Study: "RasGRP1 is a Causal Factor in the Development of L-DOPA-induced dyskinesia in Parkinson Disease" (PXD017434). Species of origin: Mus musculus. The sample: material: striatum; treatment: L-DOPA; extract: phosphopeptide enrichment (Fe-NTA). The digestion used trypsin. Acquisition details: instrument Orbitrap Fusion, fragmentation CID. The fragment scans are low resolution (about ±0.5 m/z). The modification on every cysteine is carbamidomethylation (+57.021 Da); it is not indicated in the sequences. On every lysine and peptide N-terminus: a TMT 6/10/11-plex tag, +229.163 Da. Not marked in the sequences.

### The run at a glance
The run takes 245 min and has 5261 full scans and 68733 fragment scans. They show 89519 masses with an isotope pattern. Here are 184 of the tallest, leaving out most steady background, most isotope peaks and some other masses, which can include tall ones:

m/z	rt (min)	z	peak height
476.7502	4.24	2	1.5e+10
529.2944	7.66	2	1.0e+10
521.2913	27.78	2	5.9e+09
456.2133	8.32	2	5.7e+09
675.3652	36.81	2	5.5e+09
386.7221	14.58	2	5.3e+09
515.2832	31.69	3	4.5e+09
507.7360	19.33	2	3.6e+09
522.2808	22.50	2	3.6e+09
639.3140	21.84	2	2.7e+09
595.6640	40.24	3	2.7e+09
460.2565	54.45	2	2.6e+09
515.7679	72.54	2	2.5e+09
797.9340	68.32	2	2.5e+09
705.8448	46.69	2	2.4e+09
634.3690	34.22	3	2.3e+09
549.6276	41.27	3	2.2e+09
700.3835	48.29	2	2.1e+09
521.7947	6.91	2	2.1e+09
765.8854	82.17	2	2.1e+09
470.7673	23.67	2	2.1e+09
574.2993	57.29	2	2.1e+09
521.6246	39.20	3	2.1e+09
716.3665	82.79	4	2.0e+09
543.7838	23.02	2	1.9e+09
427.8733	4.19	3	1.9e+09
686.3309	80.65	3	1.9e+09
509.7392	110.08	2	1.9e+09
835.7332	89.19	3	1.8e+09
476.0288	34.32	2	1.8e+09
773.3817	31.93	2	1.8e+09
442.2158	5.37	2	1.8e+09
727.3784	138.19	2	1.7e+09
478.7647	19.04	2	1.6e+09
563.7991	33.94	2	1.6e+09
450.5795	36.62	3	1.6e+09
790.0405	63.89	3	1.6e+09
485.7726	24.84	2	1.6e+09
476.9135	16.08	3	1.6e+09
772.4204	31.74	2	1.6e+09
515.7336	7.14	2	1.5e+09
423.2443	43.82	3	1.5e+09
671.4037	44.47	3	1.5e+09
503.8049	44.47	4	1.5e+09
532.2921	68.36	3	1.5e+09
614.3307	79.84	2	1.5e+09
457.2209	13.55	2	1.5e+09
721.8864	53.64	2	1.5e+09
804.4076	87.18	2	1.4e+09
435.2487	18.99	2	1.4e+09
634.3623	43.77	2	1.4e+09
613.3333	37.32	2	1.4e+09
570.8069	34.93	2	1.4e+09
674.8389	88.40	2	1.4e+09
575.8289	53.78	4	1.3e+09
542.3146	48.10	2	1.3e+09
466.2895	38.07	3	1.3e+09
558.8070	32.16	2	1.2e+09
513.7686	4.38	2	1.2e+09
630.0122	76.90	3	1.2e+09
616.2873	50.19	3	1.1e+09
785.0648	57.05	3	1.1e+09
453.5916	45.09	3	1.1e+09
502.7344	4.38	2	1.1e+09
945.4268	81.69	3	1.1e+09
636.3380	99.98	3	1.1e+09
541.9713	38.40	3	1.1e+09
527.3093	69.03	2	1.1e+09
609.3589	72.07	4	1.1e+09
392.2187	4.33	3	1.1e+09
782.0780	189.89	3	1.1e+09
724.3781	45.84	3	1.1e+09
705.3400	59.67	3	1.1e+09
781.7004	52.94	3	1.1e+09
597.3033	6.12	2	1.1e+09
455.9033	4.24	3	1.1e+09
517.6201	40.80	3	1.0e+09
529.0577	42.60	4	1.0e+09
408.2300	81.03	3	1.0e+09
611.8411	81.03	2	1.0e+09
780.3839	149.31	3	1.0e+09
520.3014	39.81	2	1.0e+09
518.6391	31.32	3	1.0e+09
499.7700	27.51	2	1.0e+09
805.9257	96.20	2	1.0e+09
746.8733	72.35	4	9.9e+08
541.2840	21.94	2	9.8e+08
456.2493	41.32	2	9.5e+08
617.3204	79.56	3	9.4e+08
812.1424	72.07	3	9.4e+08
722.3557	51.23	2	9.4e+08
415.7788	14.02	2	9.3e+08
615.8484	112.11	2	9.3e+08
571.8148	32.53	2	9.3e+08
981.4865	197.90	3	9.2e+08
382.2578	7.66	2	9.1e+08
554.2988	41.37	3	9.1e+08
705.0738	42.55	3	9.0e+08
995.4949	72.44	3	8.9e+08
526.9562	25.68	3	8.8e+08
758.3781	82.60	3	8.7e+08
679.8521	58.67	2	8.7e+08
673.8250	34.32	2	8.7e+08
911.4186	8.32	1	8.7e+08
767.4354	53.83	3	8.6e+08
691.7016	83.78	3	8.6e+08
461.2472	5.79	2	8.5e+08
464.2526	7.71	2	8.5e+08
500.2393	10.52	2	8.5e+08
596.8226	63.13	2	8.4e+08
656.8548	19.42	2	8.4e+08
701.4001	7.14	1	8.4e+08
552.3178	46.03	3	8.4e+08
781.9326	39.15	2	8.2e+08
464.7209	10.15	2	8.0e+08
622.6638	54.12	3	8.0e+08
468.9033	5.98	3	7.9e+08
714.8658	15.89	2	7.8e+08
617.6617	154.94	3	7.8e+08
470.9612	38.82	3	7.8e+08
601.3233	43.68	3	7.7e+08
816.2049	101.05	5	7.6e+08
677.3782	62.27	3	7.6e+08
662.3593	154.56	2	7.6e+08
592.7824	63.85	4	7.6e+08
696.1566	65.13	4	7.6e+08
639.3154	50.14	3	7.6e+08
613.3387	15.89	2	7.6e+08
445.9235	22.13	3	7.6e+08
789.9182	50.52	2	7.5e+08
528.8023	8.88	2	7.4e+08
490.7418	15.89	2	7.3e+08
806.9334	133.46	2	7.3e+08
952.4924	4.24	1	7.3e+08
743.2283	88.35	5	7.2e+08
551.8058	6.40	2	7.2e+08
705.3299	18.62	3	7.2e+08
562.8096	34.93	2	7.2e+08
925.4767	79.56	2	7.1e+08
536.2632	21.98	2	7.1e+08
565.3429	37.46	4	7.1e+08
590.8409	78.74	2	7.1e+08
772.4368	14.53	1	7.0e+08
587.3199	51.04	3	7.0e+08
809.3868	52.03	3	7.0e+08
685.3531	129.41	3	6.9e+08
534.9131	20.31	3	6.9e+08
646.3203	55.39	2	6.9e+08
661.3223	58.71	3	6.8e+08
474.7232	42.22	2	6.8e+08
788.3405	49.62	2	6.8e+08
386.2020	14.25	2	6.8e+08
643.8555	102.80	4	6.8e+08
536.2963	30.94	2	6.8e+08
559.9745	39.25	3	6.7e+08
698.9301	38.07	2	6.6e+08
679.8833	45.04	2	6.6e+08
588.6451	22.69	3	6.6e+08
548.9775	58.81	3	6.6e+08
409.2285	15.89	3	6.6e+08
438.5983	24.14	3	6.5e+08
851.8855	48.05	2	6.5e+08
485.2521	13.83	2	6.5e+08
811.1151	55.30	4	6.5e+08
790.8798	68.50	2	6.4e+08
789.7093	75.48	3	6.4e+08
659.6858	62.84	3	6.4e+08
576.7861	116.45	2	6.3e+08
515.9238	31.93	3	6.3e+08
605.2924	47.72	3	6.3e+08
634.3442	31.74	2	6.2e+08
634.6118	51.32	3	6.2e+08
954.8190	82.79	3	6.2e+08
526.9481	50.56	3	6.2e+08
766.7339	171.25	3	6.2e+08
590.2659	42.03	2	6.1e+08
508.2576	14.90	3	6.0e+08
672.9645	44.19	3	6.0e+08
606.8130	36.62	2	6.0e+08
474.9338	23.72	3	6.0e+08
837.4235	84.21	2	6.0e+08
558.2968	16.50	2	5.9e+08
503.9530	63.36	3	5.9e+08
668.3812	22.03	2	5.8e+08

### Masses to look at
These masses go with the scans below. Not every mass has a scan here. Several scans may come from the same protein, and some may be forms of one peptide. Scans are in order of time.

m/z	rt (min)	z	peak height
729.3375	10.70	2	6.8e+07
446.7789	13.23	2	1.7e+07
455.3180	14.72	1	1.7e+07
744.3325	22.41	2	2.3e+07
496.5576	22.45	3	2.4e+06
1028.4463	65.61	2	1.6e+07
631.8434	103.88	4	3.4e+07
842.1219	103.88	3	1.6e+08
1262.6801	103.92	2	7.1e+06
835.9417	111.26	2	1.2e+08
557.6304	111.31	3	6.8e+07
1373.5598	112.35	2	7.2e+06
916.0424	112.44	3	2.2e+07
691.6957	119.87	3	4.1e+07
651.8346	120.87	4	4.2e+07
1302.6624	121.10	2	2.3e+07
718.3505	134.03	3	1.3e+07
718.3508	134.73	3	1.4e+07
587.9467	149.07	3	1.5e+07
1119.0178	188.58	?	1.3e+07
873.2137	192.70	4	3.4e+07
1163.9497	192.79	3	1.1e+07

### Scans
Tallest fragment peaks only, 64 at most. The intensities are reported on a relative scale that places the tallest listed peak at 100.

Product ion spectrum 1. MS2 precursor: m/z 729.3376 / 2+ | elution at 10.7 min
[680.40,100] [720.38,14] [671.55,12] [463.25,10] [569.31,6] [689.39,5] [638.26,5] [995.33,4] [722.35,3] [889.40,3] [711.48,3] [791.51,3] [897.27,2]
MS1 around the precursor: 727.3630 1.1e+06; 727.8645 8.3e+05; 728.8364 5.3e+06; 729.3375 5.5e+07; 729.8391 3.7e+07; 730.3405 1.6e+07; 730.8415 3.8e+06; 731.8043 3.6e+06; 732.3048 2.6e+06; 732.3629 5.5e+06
Proposed peptides:
1) HSDS[Phospho]GSDSK [0.80]
2) HSDSGS[Phospho]DSK [0.05]
Positional isomers that this scan does not fully resolve.
Protein: Protein bassoon (Bsn, O88737)
Explained peaks for the first candidate:
- 463.25: y(2)
- 569.31: b(3)
- 638.26: b(4)-H3PO4
- 680.40: prec-H3PO4++
- 720.38: prec-H2O++
- 722.35: y(5)
- 791.51: y(6)-H3PO4
- 889.40: y(6)
- 897.27: b(7)-H3PO4
- 995.33: b(7)

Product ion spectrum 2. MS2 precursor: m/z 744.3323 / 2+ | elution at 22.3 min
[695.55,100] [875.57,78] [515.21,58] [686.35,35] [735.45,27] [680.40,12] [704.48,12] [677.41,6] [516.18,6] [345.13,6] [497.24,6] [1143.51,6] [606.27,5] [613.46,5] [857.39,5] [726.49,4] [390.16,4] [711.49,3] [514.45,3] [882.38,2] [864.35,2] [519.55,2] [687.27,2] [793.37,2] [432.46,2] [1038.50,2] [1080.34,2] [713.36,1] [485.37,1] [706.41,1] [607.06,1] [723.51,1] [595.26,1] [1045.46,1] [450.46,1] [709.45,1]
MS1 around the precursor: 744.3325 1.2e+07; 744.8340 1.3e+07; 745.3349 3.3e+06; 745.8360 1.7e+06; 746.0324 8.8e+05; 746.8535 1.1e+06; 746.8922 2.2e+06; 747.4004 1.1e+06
Proposed peptides:
1) DST[Phospho]PTASESQR [0.95]
Protein: Protein bassoon (Bsn, O88737)
Explained peaks:
- 345.13: b(1)
- 390.16: y(3)
- 515.21: b(3)-H3PO4
- 516.18: b(3)-H3PO4 M+1
- 606.27: y(5)
- 613.46: b(3)
- 677.41: y(6)
- 695.55: prec-H3PO4++
- 713.36: b(5)-H3PO4
- 735.45: prec-H2O++
- 793.37: b(5)-H2O
- 857.39: y(8)-H2O
- 864.35: b(6)-H2O
- 875.57: y(8)
- 882.38: b(6)
- 1045.46: y(10)-H3PO4
- 1143.51: y(10)

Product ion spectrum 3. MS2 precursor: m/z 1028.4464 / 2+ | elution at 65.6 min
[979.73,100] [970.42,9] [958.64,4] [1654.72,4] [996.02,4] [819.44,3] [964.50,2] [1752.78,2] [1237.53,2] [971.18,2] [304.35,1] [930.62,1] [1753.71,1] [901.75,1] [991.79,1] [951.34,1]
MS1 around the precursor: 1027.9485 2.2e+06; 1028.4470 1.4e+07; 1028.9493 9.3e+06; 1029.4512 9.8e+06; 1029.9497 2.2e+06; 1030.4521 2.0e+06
Proposed peptides:
1) YYGVS[Phospho]SRDAAEEDER [0.25]
2) YYGVSS[Phospho]RDAAEEDER [0.25]
Positional isomers that this scan does not fully resolve.
Protein: Protein bassoon (Bsn, O88737), if the peptide is right
Explained peaks for the first candidate:
- 304.35: y(2)
- 819.44: y(7)
- 979.73: prec-H3PO4++
- 1237.53: b(8)
- 1654.72: b(13)-H3PO4
- 1752.78: b(13)
- 1753.71: b(13) M+1

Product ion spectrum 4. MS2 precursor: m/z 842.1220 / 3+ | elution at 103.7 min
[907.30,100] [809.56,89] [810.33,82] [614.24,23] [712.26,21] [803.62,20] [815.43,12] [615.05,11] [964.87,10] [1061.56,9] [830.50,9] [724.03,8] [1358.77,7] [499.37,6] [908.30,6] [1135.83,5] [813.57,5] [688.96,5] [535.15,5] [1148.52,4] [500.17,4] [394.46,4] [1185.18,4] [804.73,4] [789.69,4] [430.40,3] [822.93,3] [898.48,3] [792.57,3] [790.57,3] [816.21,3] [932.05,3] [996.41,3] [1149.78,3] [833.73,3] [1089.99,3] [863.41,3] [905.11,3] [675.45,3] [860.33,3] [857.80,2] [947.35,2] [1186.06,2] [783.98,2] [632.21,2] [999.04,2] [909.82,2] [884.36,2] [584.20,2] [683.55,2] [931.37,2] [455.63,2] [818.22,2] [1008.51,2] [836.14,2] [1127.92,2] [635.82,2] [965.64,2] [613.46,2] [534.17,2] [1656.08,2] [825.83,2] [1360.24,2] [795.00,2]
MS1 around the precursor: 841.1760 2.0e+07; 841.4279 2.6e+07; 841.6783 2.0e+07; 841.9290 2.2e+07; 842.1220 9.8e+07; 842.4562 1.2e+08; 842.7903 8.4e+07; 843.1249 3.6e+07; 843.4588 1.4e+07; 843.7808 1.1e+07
Proposed peptides:
1) SLS[Phospho]DPKPLSPTAEESAK [0.85]
2) S[Phospho]LSDPKPLSPTAEESAK [0.10]
Positional isomers that this scan does not fully resolve.
Protein: Protein bassoon (Bsn, O88737)
Explained peaks for the first candidate:
- 499.37: b(3)-H3PO4
- 535.15: b(6)-H3PO4++
- 614.24: b(4)-H3PO4
- 615.05: b(4)-H3PO4 M+1
- 683.55: b(9)-H3PO4++
- 688.96: b(8)++
- 712.26: b(4)
- 792.57: y(5)
- 809.56: prec-H3PO4+++
- 863.41: y(6)
- 907.30: y(13)++
- 964.87: y(14)++
- 999.04: y(15)-H3PO4++
- 1061.56: y(8)
- 1148.52: y(9)

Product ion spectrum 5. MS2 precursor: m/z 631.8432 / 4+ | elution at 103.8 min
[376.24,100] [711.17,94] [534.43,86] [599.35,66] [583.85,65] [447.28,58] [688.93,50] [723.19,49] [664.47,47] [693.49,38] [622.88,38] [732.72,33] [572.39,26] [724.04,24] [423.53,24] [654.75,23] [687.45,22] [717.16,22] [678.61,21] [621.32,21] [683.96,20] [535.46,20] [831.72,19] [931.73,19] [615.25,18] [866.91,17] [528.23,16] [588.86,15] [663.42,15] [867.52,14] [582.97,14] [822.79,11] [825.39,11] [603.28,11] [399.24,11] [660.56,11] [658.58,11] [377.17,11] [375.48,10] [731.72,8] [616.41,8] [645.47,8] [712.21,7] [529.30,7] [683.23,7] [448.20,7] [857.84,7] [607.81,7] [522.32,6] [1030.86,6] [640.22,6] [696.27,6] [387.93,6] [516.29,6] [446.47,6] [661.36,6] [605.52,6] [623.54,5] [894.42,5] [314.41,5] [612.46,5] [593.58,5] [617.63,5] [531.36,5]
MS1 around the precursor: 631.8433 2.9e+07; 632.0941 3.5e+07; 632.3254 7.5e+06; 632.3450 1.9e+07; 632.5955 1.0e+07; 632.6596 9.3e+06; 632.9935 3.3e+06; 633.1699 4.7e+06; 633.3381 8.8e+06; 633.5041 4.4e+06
Proposed peptides:
1) SLS[Phospho]DPKPLSPTAEESAK [0.55]
2) S[Phospho]LSDPKPLSPTAEESAK [0.40]
Positional isomers that this scan does not fully resolve.
Protein: Protein bassoon (Bsn, O88737)
Explained peaks for the first candidate:
- 376.24: y(1)
- 377.17: y(1) M+1
- 447.28: y(2)
- 448.20: y(2) M+1
- 516.29: y(3)-H2O
- 531.36: y(8)++
- 534.43: y(3)
- 535.46: y(3) M+1
- 583.85: b(6)++ or b(7)-H3PO4++
- 640.22: b(8)-H3PO4++
- 645.47: y(4)-H2O
- 663.42: y(4)
- 688.93: b(8)++
- 732.72: b(9)++
- 831.72: b(11)++
- 866.91: b(12)++
- 931.73: b(13)++

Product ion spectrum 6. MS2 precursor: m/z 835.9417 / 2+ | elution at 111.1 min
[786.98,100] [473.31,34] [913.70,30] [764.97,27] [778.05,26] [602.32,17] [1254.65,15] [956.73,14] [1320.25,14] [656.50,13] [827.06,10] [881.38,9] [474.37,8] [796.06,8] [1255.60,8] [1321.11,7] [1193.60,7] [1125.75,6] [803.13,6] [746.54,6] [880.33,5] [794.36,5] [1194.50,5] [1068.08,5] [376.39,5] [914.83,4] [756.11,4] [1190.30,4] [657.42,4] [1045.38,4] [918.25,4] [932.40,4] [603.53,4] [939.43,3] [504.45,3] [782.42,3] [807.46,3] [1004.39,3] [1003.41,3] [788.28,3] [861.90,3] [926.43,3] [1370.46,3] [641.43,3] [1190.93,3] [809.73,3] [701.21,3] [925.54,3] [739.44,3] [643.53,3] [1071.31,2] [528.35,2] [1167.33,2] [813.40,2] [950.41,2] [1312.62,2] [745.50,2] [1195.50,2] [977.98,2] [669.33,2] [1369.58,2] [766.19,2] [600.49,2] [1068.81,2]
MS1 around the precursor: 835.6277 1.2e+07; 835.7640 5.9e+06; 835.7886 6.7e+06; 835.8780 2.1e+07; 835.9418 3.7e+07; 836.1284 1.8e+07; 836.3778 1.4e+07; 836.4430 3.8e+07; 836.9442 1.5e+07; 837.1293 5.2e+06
Proposed peptides:
1) QTS[Phospho]LADLEQK [0.65]
2) QT[Phospho]SLADLEQK [0.35]
Positional isomers that this scan does not fully resolve.
Protein: Protein bassoon (Bsn, O88737)
Explained peaks for the first candidate:
- 376.39: y(1)
- 504.45: y(2)
- 528.35: b(3)-H3PO4
- 641.43: b(4)-H3PO4
- 739.44: b(4)
- 746.54: y(4)
- 782.42: a(5)
- 786.98: prec-H3PO4++
- 827.06: prec-H2O++
- 925.54: b(6)
- 932.40: y(6)

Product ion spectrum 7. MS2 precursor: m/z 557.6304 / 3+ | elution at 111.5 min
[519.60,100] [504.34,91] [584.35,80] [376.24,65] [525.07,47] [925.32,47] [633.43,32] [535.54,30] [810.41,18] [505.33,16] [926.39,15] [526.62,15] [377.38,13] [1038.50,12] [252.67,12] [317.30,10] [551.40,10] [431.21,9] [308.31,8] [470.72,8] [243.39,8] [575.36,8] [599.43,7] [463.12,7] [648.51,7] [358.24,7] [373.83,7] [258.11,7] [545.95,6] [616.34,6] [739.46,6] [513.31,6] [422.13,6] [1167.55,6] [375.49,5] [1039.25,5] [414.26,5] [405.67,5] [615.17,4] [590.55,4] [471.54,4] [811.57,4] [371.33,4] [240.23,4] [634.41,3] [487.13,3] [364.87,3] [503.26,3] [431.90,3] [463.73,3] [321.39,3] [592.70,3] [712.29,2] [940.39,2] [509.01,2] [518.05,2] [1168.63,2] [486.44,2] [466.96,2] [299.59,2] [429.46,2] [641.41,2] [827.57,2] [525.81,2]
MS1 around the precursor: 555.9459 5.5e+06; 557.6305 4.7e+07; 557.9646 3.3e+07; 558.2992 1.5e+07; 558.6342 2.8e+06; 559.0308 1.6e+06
Proposed peptides:
1) QTS[Phospho]LADLEQK [0.55]
2) QT[Phospho]SLADLEQK [0.40]
Positional isomers that this scan does not fully resolve.
Protein: Protein bassoon (Bsn, O88737)
Explained peaks for the first candidate:
- 252.67: y(2)++
- 317.30: y(3)++
- 373.83: y(4)++
- 376.24: y(1)
- 377.38: y(1) M+1
- 405.67: b(5)++
- 414.26: b(6)-H3PO4++
- 431.21: y(5)++ or a(2)
- 466.96: y(6)++
- 470.72: b(7)-H3PO4++
- 504.34: y(2)
- 505.33: y(2) M+1
- 519.60: b(7)++
- 525.07: prec-H3PO4+++
- 535.54: b(8)-H3PO4++
- 575.36: b(8)-H2O++
- 584.35: b(8)++
- 599.43: b(9)-H3PO4++
- 616.34: y(3)-NH3
- 633.43: y(3)
- 634.41: y(3) M+1
- 641.41: b(4)-H3PO4
- 739.46: b(4)
- 810.41: b(5)
- 811.57: b(5) M+1
- 827.57: b(6)-H3PO4
- 925.32: b(6)
- 926.39: b(6) M+1
- 1038.50: b(7)
- 1167.55: b(8)
- 1168.63: b(8) M+1

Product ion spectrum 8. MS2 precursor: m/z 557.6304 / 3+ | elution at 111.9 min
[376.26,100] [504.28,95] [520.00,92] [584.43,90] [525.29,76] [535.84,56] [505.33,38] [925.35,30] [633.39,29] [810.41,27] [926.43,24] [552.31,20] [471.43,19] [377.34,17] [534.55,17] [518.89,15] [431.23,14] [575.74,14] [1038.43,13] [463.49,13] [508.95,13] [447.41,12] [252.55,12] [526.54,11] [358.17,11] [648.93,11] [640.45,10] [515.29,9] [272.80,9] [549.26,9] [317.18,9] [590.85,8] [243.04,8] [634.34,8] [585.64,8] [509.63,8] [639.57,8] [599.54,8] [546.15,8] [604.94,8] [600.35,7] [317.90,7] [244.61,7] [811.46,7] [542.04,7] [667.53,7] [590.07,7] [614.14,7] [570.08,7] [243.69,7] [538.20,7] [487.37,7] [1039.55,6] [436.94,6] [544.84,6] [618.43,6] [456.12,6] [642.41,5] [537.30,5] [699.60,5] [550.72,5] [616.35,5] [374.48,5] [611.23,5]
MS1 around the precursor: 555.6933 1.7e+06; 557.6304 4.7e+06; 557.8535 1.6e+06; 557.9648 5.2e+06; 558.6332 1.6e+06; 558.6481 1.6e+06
Proposed peptides:
1) QTS[Phospho]LADLEQK [0.70]
2) QT[Phospho]SLADLEQK [0.30]
Positional isomers that this scan does not fully resolve.
Protein: Protein bassoon (Bsn, O88737)
Explained peaks for the first candidate:
- 252.55: y(2)++
- 317.18: y(3)++
- 358.17: b(1)
- 376.26: y(1)
- 377.34: y(1) M+1
- 431.23: a(2) or y(5)++
- 463.49: b(6)++
- 504.28: y(2)
- 505.33: y(2) M+1
- 520.00: b(7)++
- 525.29: prec-H3PO4+++
- 584.43: b(8)++
- 616.35: y(3)-NH3
- 633.39: y(3)
- 634.34: y(3) M+1
- 810.41: b(5)
- 811.46: b(5) M+1
- 925.35: b(6)
- 1038.43: b(7)
- 1039.55: b(7) M+1

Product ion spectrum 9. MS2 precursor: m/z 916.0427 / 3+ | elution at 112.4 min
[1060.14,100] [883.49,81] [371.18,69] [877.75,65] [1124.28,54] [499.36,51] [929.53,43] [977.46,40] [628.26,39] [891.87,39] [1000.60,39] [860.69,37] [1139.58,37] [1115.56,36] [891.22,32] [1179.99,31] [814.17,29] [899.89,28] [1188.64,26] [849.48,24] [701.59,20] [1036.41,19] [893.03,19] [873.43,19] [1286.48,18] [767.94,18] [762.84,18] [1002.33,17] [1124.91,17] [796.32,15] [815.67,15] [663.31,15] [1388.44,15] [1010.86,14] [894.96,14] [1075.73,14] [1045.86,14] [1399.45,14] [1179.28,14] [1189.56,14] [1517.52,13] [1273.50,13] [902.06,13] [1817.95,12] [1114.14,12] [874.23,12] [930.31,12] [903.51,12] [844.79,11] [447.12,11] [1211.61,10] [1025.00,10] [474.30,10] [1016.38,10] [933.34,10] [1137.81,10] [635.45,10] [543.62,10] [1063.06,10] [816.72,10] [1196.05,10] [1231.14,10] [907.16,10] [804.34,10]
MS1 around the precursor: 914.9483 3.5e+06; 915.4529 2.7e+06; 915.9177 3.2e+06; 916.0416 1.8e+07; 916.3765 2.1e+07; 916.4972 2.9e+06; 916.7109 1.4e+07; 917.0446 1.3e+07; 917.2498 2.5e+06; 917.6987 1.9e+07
Proposed peptides:
1) SADCSVQT[Phospho]DDEDNADWEQPVR [0.85]
2) SADCS[Phospho]VQTDDEDNADWEQPVR [0.10]
Positional isomers that this scan does not fully resolve.
Protein: Protein bassoon (Bsn, O88737)
Explained peaks for the first candidate:
- 371.18: y(3)
- 499.36: y(4)
- 628.26: y(5)
- 663.31: b(4)
- 767.94: b(12)-H3PO4++
- 849.48: b(6)
- 860.69: b(14)-H3PO4++
- 883.49: prec-H3PO4+++
- 929.53: y(7)
- 977.46: b(7)
- 1000.60: y(8)
- 1010.86: b(16)-H3PO4++
- 1060.14: b(16)++
- 1075.73: b(17)-H3PO4++
- 1115.56: b(17)-H2O++
- 1124.28: b(17)++
- 1139.58: b(18)-H3PO4++
- 1179.99: y(19)++
- 1188.64: b(18)++
- 1211.61: y(10)-H2O
- 1273.50: b(9)
- 1286.48: b(20)++
- 1388.44: b(10)
- 1517.52: b(11)

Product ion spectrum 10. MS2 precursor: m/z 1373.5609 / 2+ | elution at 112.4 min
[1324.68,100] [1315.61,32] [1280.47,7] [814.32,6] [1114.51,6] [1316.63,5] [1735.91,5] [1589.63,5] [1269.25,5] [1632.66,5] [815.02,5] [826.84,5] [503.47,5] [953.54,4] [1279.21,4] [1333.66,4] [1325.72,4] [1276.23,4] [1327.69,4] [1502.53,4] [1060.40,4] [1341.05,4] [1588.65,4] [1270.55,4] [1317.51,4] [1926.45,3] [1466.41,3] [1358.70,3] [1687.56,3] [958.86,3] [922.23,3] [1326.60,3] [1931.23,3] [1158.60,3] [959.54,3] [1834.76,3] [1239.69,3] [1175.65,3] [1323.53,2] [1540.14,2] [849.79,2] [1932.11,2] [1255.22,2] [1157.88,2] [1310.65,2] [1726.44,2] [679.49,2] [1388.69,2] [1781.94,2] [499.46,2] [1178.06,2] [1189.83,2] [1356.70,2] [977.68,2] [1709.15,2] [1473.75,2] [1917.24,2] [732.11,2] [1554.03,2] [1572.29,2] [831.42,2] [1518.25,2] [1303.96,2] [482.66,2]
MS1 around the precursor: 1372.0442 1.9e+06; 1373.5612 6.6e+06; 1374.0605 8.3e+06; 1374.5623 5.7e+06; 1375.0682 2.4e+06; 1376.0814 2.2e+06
Proposed peptides:
1) SADCS[Phospho]VQTDDEDNADWEQPVR [0.70]
2) SADCSVQT[Phospho]DDEDNADWEQPVR [0.30]
Positional isomers that this scan does not fully resolve.
Protein: Protein bassoon (Bsn, O88737)
Explained peaks for the first candidate:
- 499.46: y(4)
- 814.32: y(6)
- 831.42: b(6)-H3PO4
- 959.54: b(7)-H3PO4
- 1060.40: b(8)-H3PO4
- 1114.51: y(9)
- 1158.60: b(8)
- 1175.65: b(9)-H3PO4
- 1324.68: prec-H3PO4++
- 1358.70: y(11)
- 1388.69: b(10)
- 1588.65: y(13)
- 1632.66: b(12)
- 1834.76: b(15)-H3PO4

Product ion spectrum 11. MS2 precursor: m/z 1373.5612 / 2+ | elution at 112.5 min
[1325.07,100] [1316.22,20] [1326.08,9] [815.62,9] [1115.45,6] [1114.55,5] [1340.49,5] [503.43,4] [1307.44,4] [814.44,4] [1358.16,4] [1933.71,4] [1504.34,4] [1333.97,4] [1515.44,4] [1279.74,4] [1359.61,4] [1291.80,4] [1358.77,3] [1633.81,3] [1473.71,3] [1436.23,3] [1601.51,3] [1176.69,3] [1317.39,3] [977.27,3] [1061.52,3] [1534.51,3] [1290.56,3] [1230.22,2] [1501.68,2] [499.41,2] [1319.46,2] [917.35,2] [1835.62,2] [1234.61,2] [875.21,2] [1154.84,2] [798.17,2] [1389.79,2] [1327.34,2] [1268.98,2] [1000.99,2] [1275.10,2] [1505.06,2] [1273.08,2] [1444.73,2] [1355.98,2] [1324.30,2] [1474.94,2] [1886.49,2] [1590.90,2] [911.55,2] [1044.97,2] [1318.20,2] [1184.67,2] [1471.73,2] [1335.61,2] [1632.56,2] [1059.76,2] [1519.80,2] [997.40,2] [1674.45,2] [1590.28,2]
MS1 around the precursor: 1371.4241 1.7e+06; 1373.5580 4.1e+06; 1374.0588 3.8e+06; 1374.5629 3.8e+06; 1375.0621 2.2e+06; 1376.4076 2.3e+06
Proposed peptides:
1) SADCSVQT[Phospho]DDEDNADWEQPVR [0.60]
2) SADCS[Phospho]VQTDDEDNADWEQPVR [0.30]
Positional isomers that this scan does not fully resolve.
Protein: Protein bassoon (Bsn, O88737)
Explained peaks for the first candidate:
- 499.41: y(4)
- 503.43: b(3)
- 814.44: y(6)
- 1114.55: y(9)
- 1290.56: b(10)-H3PO4
- 1325.07: prec-H3PO4++
- 1340.49: y(11)-H2O
- 1358.77: y(11)
- 1359.61: y(11) M+1
- 1473.71: y(12)
- 1534.51: b(12)-H3PO4
- 1632.56: b(12)

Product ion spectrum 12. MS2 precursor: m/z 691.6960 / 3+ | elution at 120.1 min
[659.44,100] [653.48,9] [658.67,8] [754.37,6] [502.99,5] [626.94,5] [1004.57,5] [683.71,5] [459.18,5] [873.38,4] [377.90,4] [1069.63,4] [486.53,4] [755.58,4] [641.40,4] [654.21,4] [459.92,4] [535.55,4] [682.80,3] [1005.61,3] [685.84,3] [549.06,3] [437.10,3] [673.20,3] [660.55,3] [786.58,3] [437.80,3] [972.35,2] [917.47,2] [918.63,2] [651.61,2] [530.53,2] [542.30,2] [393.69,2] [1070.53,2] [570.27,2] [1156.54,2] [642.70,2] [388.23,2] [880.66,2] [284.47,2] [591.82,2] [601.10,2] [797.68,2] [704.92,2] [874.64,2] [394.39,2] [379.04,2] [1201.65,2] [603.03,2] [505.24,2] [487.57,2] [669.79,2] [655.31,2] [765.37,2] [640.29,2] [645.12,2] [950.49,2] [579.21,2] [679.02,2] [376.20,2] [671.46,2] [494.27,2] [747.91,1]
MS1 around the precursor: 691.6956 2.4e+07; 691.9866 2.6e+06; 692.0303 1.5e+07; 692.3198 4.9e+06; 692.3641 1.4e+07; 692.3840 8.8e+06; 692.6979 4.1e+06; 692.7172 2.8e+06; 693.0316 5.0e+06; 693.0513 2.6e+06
Proposed peptides:
1) SPQVLYSPVSPLS[Phospho]PHR [0.95]
Protein: Protein bassoon (Bsn, O88737)
Explained peaks:
- 388.23: y(7)-H3PO4++
- 393.69: y(6)++
- 542.30: b(3)
- 641.40: b(4)
- 659.44: prec-H3PO4+++
- 754.37: b(5)
- 873.38: y(7)
- 917.47: b(6)
- 1004.57: b(7)
- 1005.61: b(7) M+1
- 1069.63: y(9)
- 1070.53: y(9) M+1
- 1156.54: y(10)

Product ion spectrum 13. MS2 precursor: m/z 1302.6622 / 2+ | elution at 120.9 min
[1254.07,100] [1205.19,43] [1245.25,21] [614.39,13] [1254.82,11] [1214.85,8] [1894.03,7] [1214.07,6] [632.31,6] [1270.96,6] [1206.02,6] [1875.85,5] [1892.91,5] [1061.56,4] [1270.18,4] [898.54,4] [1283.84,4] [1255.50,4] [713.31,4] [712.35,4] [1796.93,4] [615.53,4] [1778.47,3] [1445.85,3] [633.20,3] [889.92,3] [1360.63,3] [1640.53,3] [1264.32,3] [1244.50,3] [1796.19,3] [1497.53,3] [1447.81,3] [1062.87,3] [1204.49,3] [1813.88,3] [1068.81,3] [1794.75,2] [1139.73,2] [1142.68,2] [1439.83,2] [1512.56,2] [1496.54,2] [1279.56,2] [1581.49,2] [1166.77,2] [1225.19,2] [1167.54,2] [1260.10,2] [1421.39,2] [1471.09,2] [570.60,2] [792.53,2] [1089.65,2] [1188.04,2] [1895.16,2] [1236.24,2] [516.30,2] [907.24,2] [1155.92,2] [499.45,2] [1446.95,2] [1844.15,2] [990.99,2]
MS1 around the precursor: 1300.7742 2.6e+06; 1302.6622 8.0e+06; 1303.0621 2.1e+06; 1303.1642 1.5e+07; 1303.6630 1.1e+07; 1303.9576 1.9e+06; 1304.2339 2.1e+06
Proposed peptides:
1) S[Phospho]LSDPKPLS[Phospho]PTAEESAK [0.50]
2) SLS[Phospho]DPKPLS[Phospho]PTAEESAK [0.45]
Positional isomers that this scan does not fully resolve.
Protein: Protein bassoon (Bsn, O88737)
Explained peaks for the first candidate:
- 499.45: b(3)-H3PO4
- 614.39: b(4)-H3PO4
- 615.53: b(4)-H3PO4 M+1
- 712.35: b(4)
- 1061.56: y(8)
- 1068.81: b(6)-H3PO4
- 1166.77: b(6)
- 1254.07: prec-H3PO4++
- 1445.85: b(9)-H3PO4
- 1446.95: b(9)-H3PO4 M+1
- 1844.15: b(13)-H3PO4
- 1892.91: y(13)

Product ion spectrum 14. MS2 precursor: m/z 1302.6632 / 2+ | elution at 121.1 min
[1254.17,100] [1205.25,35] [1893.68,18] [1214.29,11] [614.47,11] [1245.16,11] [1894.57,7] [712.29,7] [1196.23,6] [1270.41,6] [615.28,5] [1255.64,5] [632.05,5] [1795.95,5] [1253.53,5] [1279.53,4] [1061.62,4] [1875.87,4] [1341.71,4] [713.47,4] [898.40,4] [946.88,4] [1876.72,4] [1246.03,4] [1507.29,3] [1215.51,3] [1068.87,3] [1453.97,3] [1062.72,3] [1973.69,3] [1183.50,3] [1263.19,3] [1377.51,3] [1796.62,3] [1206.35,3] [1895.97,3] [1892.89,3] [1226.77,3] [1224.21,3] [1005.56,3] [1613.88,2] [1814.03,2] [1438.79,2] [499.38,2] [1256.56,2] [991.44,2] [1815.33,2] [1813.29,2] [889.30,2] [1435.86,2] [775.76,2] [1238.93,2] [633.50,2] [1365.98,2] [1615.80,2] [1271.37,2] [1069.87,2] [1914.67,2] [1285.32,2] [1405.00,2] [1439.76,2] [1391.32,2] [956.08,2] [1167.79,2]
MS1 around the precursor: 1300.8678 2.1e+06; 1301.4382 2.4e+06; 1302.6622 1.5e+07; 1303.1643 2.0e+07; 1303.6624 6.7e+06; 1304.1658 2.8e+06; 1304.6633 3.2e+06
Proposed peptides:
1) S[Phospho]LSDPKPLS[Phospho]PTAEESAK [0.35]
2) SLS[Phospho]DPKPLS[Phospho]PTAEESAK [0.35]
3) S[Phospho]LSDPKPLSPTAEES[Phospho]AK [0.05]
4) SLS[Phospho]DPKPLSPTAEES[Phospho]AK [0.05]
Positional isomers that this scan does not fully resolve.
Protein: Protein bassoon (Bsn, O88737)
Explained peaks for the first candidate:
- 499.38: b(3)-H3PO4
- 614.47: b(4)-H3PO4
- 615.28: b(4)-H3PO4 M+1
- 712.29: b(4)
- 713.47: b(4) M+1
- 1061.62: y(8)
- 1062.72: y(8) M+1
- 1068.87: b(6)-H3PO4
- 1069.87: b(6)-H3PO4 M+1
- 1254.17: prec-H3PO4++
- 1341.71: y(10)
- 1438.79: y(11)
- 1439.76: y(11) M+1
- 1875.87: y(13)-NH3
- 1876.72: y(13)-NH3 M+1
- 1892.89: y(13)

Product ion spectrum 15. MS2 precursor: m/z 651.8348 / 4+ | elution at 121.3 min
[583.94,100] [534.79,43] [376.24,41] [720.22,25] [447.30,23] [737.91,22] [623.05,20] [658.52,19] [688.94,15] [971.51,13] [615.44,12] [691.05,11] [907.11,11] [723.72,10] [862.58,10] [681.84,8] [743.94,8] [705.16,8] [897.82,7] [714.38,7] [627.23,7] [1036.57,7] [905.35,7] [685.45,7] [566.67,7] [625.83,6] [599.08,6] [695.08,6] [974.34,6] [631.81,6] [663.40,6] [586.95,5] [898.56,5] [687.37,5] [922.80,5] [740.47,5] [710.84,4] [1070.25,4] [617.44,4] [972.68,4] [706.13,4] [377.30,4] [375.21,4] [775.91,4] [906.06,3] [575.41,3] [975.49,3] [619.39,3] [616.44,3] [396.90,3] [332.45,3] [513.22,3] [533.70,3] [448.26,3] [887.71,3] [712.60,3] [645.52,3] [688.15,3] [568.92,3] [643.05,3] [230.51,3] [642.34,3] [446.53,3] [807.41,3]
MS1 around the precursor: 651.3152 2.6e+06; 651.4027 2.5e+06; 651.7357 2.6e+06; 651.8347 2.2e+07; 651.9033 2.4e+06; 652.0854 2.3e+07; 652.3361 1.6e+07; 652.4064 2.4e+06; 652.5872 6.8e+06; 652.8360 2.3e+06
Proposed peptides:
1) SLS[Phospho]DPKPLS[Phospho]PTAEESAK [0.60]
2) S[Phospho]LSDPKPLS[Phospho]PTAEESAK [0.30]
Positional isomers that this scan does not fully resolve.
Protein: Protein bassoon (Bsn, O88737)
Explained peaks for the first candidate:
- 376.24: y(1)
- 377.30: y(1) M+1
- 447.30: y(2)
- 448.26: y(2) M+1
- 534.79: b(6)-H3PO4++
- 583.94: b(6)++
- 663.40: y(4)
- 688.94: b(8)++
- 723.72: b(9)-H3PO4++
- 862.58: b(11)-H2O++
- 907.11: b(12)++
- 922.80: b(13)-H3PO4++
- 971.51: b(13)++

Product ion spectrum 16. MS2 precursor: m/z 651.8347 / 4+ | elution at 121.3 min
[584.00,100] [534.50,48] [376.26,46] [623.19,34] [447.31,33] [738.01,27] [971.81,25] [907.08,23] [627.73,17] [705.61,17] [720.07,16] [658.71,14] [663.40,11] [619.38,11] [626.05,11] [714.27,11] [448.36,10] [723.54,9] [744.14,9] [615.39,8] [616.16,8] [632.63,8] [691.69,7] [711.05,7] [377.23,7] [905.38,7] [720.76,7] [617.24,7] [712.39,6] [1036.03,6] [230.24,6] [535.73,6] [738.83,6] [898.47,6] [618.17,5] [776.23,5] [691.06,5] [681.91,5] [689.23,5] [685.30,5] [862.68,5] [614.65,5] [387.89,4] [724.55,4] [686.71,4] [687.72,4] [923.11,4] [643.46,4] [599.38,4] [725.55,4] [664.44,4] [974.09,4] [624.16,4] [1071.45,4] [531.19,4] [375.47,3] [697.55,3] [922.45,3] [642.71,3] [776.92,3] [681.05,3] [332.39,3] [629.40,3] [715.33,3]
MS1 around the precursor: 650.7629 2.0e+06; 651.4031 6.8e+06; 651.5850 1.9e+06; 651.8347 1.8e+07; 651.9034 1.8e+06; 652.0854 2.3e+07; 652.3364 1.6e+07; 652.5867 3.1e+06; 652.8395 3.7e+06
Proposed peptides:
1) SLS[Phospho]DPKPLS[Phospho]PTAEESAK [0.55]
2) S[Phospho]LSDPKPLS[Phospho]PTAEESAK [0.45]
Positional isomers that this scan does not fully resolve.
Protein: Protein bassoon (Bsn, O88737)
Explained peaks for the first candidate:
- 376.26: y(1)
- 377.23: y(1) M+1
- 447.31: y(2)
- 448.36: y(2) M+1
- 534.50: y(3)
- 584.00: b(6)++
- 627.73: prec-H3PO4++++
- 663.40: y(4)
- 664.44: y(4) M+1
- 712.39: b(4)
- 720.07: y(11)++
- 723.54: b(9)-H3PO4++
- 907.08: b(12)++
- 922.45: b(13)-H3PO4++
- 971.81: b(13)++
- 1036.03: b(14)++

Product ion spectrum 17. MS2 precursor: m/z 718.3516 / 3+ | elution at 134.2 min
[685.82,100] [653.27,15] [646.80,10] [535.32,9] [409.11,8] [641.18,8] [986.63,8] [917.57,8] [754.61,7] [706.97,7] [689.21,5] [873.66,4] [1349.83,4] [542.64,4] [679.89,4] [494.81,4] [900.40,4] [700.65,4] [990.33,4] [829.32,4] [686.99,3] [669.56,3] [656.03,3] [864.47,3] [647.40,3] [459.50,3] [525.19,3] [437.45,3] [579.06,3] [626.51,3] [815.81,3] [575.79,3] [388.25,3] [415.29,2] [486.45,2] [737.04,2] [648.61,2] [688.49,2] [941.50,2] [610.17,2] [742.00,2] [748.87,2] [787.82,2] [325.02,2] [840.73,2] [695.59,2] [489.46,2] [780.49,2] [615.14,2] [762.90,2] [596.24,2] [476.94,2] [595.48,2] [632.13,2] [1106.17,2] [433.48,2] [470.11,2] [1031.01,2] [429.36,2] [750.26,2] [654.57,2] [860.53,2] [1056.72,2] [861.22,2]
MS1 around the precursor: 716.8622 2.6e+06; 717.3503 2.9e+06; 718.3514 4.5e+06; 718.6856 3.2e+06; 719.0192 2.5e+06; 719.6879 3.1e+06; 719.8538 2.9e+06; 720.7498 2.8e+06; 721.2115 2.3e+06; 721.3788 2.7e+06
Proposed peptides:
1) SPQVLYS[Phospho]PVS[Phospho]PLSPHR [0.70]
2) SPQVLYS[Phospho]PVSPLS[Phospho]PHR [0.30]
Positional isomers that this scan does not fully resolve.
Protein: Protein bassoon (Bsn, O88737)
Explained peaks for the first candidate:
- 388.25: y(7)-H3PO4++
- 486.45: y(9)-H3PO4++
- 535.32: y(9)++
- 685.82: prec-H3PO4+++
- 688.49: y(6)-H2O
- 700.65: y(11)++
- 754.61: b(5)
- 780.49: b(12)-H3PO4++
- 917.57: b(6)
- 986.63: b(7)-H3PO4
- 990.33: b(15)++
- 1349.83: b(10)-H3PO4

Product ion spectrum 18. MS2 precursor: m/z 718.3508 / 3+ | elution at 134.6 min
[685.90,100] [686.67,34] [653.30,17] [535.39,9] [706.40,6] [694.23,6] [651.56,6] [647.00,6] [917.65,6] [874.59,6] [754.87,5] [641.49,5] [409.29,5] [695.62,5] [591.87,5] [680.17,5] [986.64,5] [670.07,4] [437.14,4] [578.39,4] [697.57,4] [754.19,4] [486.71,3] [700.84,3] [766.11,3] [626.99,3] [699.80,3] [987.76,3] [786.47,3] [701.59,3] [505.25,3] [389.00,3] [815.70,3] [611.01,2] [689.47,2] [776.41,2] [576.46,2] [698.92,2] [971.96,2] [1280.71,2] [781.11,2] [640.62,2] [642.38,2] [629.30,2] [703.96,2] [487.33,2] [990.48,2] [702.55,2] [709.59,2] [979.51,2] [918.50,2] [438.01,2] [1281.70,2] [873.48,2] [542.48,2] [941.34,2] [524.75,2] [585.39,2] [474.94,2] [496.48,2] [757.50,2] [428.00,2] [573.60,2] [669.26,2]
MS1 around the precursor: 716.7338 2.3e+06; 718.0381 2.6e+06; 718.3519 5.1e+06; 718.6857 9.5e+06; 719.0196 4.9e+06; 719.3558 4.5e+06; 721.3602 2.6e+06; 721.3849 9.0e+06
Proposed peptides:
1) SPQVLYS[Phospho]PVS[Phospho]PLSPHR [0.75]
2) SPQVLYS[Phospho]PVSPLS[Phospho]PHR [0.20]
Positional isomers that this scan does not fully resolve.
Protein: Protein bassoon (Bsn, O88737)
Explained peaks for the first candidate:
- 409.29: y(3)
- 535.39: y(9)++
- 641.49: b(4)
- 642.38: b(4) M+1
- 651.56: y(11)-H3PO4++
- 685.90: prec-H3PO4+++
- 689.47: y(6)-NH3
- 706.40: y(6)
- 874.59: y(8)-H3PO4
- 917.65: b(6)
- 918.50: b(6) M+1
- 986.64: b(7)-H3PO4
- 987.76: b(7)-H3PO4 M+1
- 1280.71: b(9)
- 1281.70: b(9) M+1

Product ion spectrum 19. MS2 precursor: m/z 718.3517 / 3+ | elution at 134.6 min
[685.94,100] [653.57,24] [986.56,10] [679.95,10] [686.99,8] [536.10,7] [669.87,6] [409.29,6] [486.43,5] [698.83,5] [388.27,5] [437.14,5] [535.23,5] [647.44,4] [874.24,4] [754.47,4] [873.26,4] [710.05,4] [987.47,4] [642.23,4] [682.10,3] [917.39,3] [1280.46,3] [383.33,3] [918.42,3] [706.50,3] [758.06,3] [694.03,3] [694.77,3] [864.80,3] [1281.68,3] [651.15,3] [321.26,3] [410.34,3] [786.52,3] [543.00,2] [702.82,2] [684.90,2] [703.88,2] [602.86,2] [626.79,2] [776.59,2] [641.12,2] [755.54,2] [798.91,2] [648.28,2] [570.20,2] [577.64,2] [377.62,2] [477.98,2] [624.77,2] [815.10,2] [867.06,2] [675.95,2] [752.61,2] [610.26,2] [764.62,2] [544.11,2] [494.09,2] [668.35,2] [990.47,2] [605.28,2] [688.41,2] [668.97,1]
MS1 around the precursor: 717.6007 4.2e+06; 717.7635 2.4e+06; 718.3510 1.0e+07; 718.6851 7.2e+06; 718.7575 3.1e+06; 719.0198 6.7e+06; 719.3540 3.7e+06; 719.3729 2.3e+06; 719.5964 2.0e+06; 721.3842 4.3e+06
Compared with scan 12, this peptide measures about 79.97 Da heavier. Shared peaks include that scan's b(5), b(6) and y(7).
Proposed peptides:
1) SPQVLYS[Phospho]PVSPLS[Phospho]PHR [0.70]
2) SPQVLYS[Phospho]PVS[Phospho]PLSPHR [0.25]
Positional isomers that this scan does not fully resolve.
Protein: Protein bassoon (Bsn, O88737)
Explained peaks for the first candidate:
- 388.27: y(7)-H3PO4++
- 409.29: y(3)
- 535.23: y(9)++
- 651.15: y(11)-H3PO4++
- 685.94: prec-H3PO4+++
- 754.47: b(5)
- 755.54: b(5) M+1
- 873.26: y(7)
- 917.39: b(6)
- 986.56: b(7)-H3PO4
- 987.47: b(7)-H3PO4 M+1
- 1280.46: b(9)

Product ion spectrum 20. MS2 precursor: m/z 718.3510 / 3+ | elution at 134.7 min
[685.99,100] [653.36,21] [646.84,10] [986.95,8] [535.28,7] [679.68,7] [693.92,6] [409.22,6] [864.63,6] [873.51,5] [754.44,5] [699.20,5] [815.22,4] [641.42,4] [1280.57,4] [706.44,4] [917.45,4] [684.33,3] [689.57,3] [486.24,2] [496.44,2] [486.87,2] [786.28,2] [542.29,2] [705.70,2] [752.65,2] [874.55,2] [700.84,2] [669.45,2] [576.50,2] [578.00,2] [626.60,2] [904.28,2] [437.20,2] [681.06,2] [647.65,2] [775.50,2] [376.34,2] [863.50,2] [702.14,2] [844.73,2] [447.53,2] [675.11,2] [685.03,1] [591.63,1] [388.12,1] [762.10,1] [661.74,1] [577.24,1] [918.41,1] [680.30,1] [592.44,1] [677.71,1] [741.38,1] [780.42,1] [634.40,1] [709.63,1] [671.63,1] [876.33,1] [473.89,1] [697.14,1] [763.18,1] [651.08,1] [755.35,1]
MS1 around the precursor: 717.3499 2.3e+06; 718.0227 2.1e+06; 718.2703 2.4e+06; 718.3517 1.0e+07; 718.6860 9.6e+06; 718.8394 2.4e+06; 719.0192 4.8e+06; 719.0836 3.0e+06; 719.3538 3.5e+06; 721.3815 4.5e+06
Against scan 12, the neutral mass is about 79.96 Da heavier. The peaks in common include that scan's b(4), b(5), b(6) and y(7).
Proposed peptides:
1) SPQVLYS[Phospho]PVS[Phospho]PLSPHR [0.80]
2) SPQVLYS[Phospho]PVSPLS[Phospho]PHR [0.15]
Positional isomers that this scan does not fully resolve.
Protein: Protein bassoon (Bsn, O88737)
Explained peaks for the first candidate:
- 409.22: y(3)
- 486.24: y(9)-H3PO4++
- 496.44: y(4)
- 535.28: y(9)++
- 641.42: b(4)
- 685.99: prec-H3PO4+++
- 706.44: y(6)
- 754.44: b(5)
- 755.35: b(5) M+1
- 873.51: y(7)
- 917.45: b(6)
- 918.41: b(6) M+1
- 1280.57: b(9)

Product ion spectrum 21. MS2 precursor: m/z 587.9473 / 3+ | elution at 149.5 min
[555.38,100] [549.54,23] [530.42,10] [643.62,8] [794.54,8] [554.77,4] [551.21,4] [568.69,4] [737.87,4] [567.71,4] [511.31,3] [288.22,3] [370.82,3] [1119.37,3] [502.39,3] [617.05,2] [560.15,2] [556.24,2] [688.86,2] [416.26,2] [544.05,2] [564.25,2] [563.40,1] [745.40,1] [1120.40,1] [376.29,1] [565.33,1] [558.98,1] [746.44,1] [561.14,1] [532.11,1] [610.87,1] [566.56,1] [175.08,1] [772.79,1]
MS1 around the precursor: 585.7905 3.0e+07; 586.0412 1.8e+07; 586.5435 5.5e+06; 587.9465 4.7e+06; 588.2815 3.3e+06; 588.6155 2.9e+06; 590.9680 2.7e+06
Proposed peptides:
1) DYLS[Phospho]DSELNQLR [0.70]
2) DYLSDS[Phospho]ELNQLR [0.30]
Positional isomers that this scan does not fully resolve.
Protein: Protein bassoon (Bsn, O88737)
Explained peaks for the first candidate:
- 288.22: y(2)
- 511.31: b(7)-H3PO4++
- 530.42: y(4)
- 551.21: b(7)-H2O++
- 555.38: prec-H3PO4+++
- 560.15: b(7)++
- 567.71: b(8)-H3PO4++
- 617.05: b(8)++
- 643.62: y(5)
- 737.87: b(10)++
- 794.54: b(11)++
- 1119.37: b(7)
- 1120.40: b(7) M+1

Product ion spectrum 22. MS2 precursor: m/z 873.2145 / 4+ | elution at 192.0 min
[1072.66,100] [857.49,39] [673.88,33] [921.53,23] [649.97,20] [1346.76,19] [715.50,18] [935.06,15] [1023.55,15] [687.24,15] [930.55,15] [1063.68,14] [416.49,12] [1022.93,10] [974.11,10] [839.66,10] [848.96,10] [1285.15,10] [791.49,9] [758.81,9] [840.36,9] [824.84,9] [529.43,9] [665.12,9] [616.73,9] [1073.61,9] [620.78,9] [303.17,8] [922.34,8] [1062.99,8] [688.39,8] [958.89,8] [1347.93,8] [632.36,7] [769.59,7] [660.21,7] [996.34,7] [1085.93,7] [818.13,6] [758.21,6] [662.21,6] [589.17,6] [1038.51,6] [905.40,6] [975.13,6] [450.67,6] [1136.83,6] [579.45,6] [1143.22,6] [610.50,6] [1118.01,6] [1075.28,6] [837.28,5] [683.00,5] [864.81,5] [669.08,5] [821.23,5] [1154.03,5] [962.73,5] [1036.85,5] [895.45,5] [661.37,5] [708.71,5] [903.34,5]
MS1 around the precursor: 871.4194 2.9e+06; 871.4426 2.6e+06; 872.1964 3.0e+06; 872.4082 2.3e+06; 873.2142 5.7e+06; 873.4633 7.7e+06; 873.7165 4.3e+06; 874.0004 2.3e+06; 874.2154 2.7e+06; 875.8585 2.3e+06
Proposed peptides:
1) TLPS[Phospho]PPPEEAHLPLAGQVPSQLYAASLLQR [0.85]
2) T[Phospho]LPSPPPEEAHLPLAGQVPSQLYAASLLQR [0.05]
Positional isomers that this scan does not fully resolve.
Protein: Protein bassoon (Bsn, O88737)
Explained peaks for the first candidate:
- 303.17: y(2)
- 416.49: y(3) or a(2)
- 529.43: y(4)
- 610.50: b(4)-H3PO4
- 665.12: b(10)++ or y(12)-H2O++
- 673.88: y(12)++
- 687.24: y(6)
- 688.39: y(6) M+1
- 848.96: prec-H3PO4++++
- 857.49: y(24)-H2O+++ or b(22)+++
- 921.53: y(8)
- 922.34: y(8) M+1
- 930.55: b(15)++
- 974.11: b(17)-H3PO4++
- 1022.93: b(17)++
- 1063.68: b(18)-H2O++
- 1072.66: b(18)++
- 1285.15: b(22)++
- 1346.76: y(12)
- 1347.93: y(12) M+1

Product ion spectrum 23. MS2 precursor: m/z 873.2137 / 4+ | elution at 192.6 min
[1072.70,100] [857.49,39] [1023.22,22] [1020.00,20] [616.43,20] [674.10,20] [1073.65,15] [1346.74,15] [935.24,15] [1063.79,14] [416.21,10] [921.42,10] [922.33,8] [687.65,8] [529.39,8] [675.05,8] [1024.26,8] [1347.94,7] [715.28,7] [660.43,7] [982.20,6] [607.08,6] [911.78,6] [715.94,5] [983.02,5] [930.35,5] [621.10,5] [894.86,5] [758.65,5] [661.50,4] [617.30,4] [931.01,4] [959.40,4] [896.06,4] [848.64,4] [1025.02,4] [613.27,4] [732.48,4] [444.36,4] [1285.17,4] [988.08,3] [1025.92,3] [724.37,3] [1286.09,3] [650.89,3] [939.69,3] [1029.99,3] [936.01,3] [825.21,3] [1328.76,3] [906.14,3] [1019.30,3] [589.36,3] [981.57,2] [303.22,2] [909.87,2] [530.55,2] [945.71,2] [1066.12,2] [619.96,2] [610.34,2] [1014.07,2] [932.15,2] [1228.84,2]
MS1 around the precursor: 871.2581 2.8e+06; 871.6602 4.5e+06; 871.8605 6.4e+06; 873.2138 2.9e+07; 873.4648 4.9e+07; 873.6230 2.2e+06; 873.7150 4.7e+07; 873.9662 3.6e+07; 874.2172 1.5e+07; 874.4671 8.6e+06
The same precursor as scan 22. The peaks in common include scan 22's b(17)++, b(18)++, b(22)++, y(4), y(12) and y(12)++.
Proposed peptides:
1) TLPS[Phospho]PPPEEAHLPLAGQVPSQLYAASLLQR [0.95]
Protein: Protein bassoon (Bsn, O88737)
Explained peaks:
- 416.21: y(3)
- 444.36: b(2)
- 529.39: y(4)
- 530.55: y(4) M+1
- 610.34: b(4)-H3PO4
- 616.43: y(5)
- 617.30: y(5) M+1
- 674.10: y(12)++
- 857.49: y(24)-H2O+++ or b(22)+++
- 921.42: y(8) or b(15)-H2O++
- 981.57: b(7)-H2O
- 1023.22: b(17)++
- 1063.79: b(18)-H2O++
- 1072.70: b(18)++
- 1228.84: b(21)++
- 1285.17: b(22)++
- 1346.74: y(12)

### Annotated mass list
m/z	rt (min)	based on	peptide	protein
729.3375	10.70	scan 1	HSDS[Phospho]GSDSK (site uncertain)	Bsn
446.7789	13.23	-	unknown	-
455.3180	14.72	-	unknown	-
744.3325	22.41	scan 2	DST[Phospho]PTASESQR	Bsn
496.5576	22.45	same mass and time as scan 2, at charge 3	DST[Phospho]PTASESQR	Bsn
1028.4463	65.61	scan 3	YYGVS[Phospho]SRDAAEEDER (only a guess)	Bsn, if the peptide is right
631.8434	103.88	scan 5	SLS[Phospho]DPKPLSPTAEESAK (site uncertain)	Bsn
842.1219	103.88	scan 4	SLS[Phospho]DPKPLSPTAEESAK (site uncertain)	Bsn
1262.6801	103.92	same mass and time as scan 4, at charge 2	SLS[Phospho]DPKPLSPTAEESAK (site uncertain)	Bsn
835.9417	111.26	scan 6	QTS[Phospho]LADLEQK (site uncertain)	Bsn
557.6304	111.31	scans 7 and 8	QTS[Phospho]LADLEQK (site uncertain)	Bsn
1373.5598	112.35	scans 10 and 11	SADCS[Phospho]VQTDDEDNADWEQPVR (site uncertain)	Bsn
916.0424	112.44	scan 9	SADCSVQT[Phospho]DDEDNADWEQPVR (site uncertain)	Bsn
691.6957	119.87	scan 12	SPQVLYSPVSPLS[Phospho]PHR	Bsn
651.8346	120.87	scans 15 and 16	SLS[Phospho]DPKPLS[Phospho]PTAEESAK (site uncertain)	Bsn
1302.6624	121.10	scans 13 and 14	S[Phospho]LSDPKPLS[Phospho]PTAEESAK (site uncertain)	Bsn
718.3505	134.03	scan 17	SPQVLYS[Phospho]PVS[Phospho]PLSPHR (site uncertain)	Bsn
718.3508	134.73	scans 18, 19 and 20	SPQVLYS[Phospho]PVS[Phospho]PLSPHR (site uncertain)	Bsn
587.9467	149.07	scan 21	DYLS[Phospho]DSELNQLR (site uncertain)	Bsn
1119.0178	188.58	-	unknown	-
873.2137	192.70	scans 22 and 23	TLPS[Phospho]PPPEEAHLPLAGQVPSQLYAASLLQR	Bsn
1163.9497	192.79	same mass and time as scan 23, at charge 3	TLPS[Phospho]PPPEEAHLPLAGQVPSQLYAASLLQR	Bsn

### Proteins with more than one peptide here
- Scans 1, 2, 4, 5, 6, 7, 8, 9, 10, 11, 12, 13, 14, 15, 16, 17, 18, 19, 20, 21, 22 and 23: 8 peptides of Protein bassoon (Bsn, O88737). These scans cover residues 2615-2635, 2644-2652, 2799-2814, 2858-2874, 2905-2934, 3019-3030, 3156-3165 and 3252-3262 of its 3942 residues. Scan 3 may belong here too.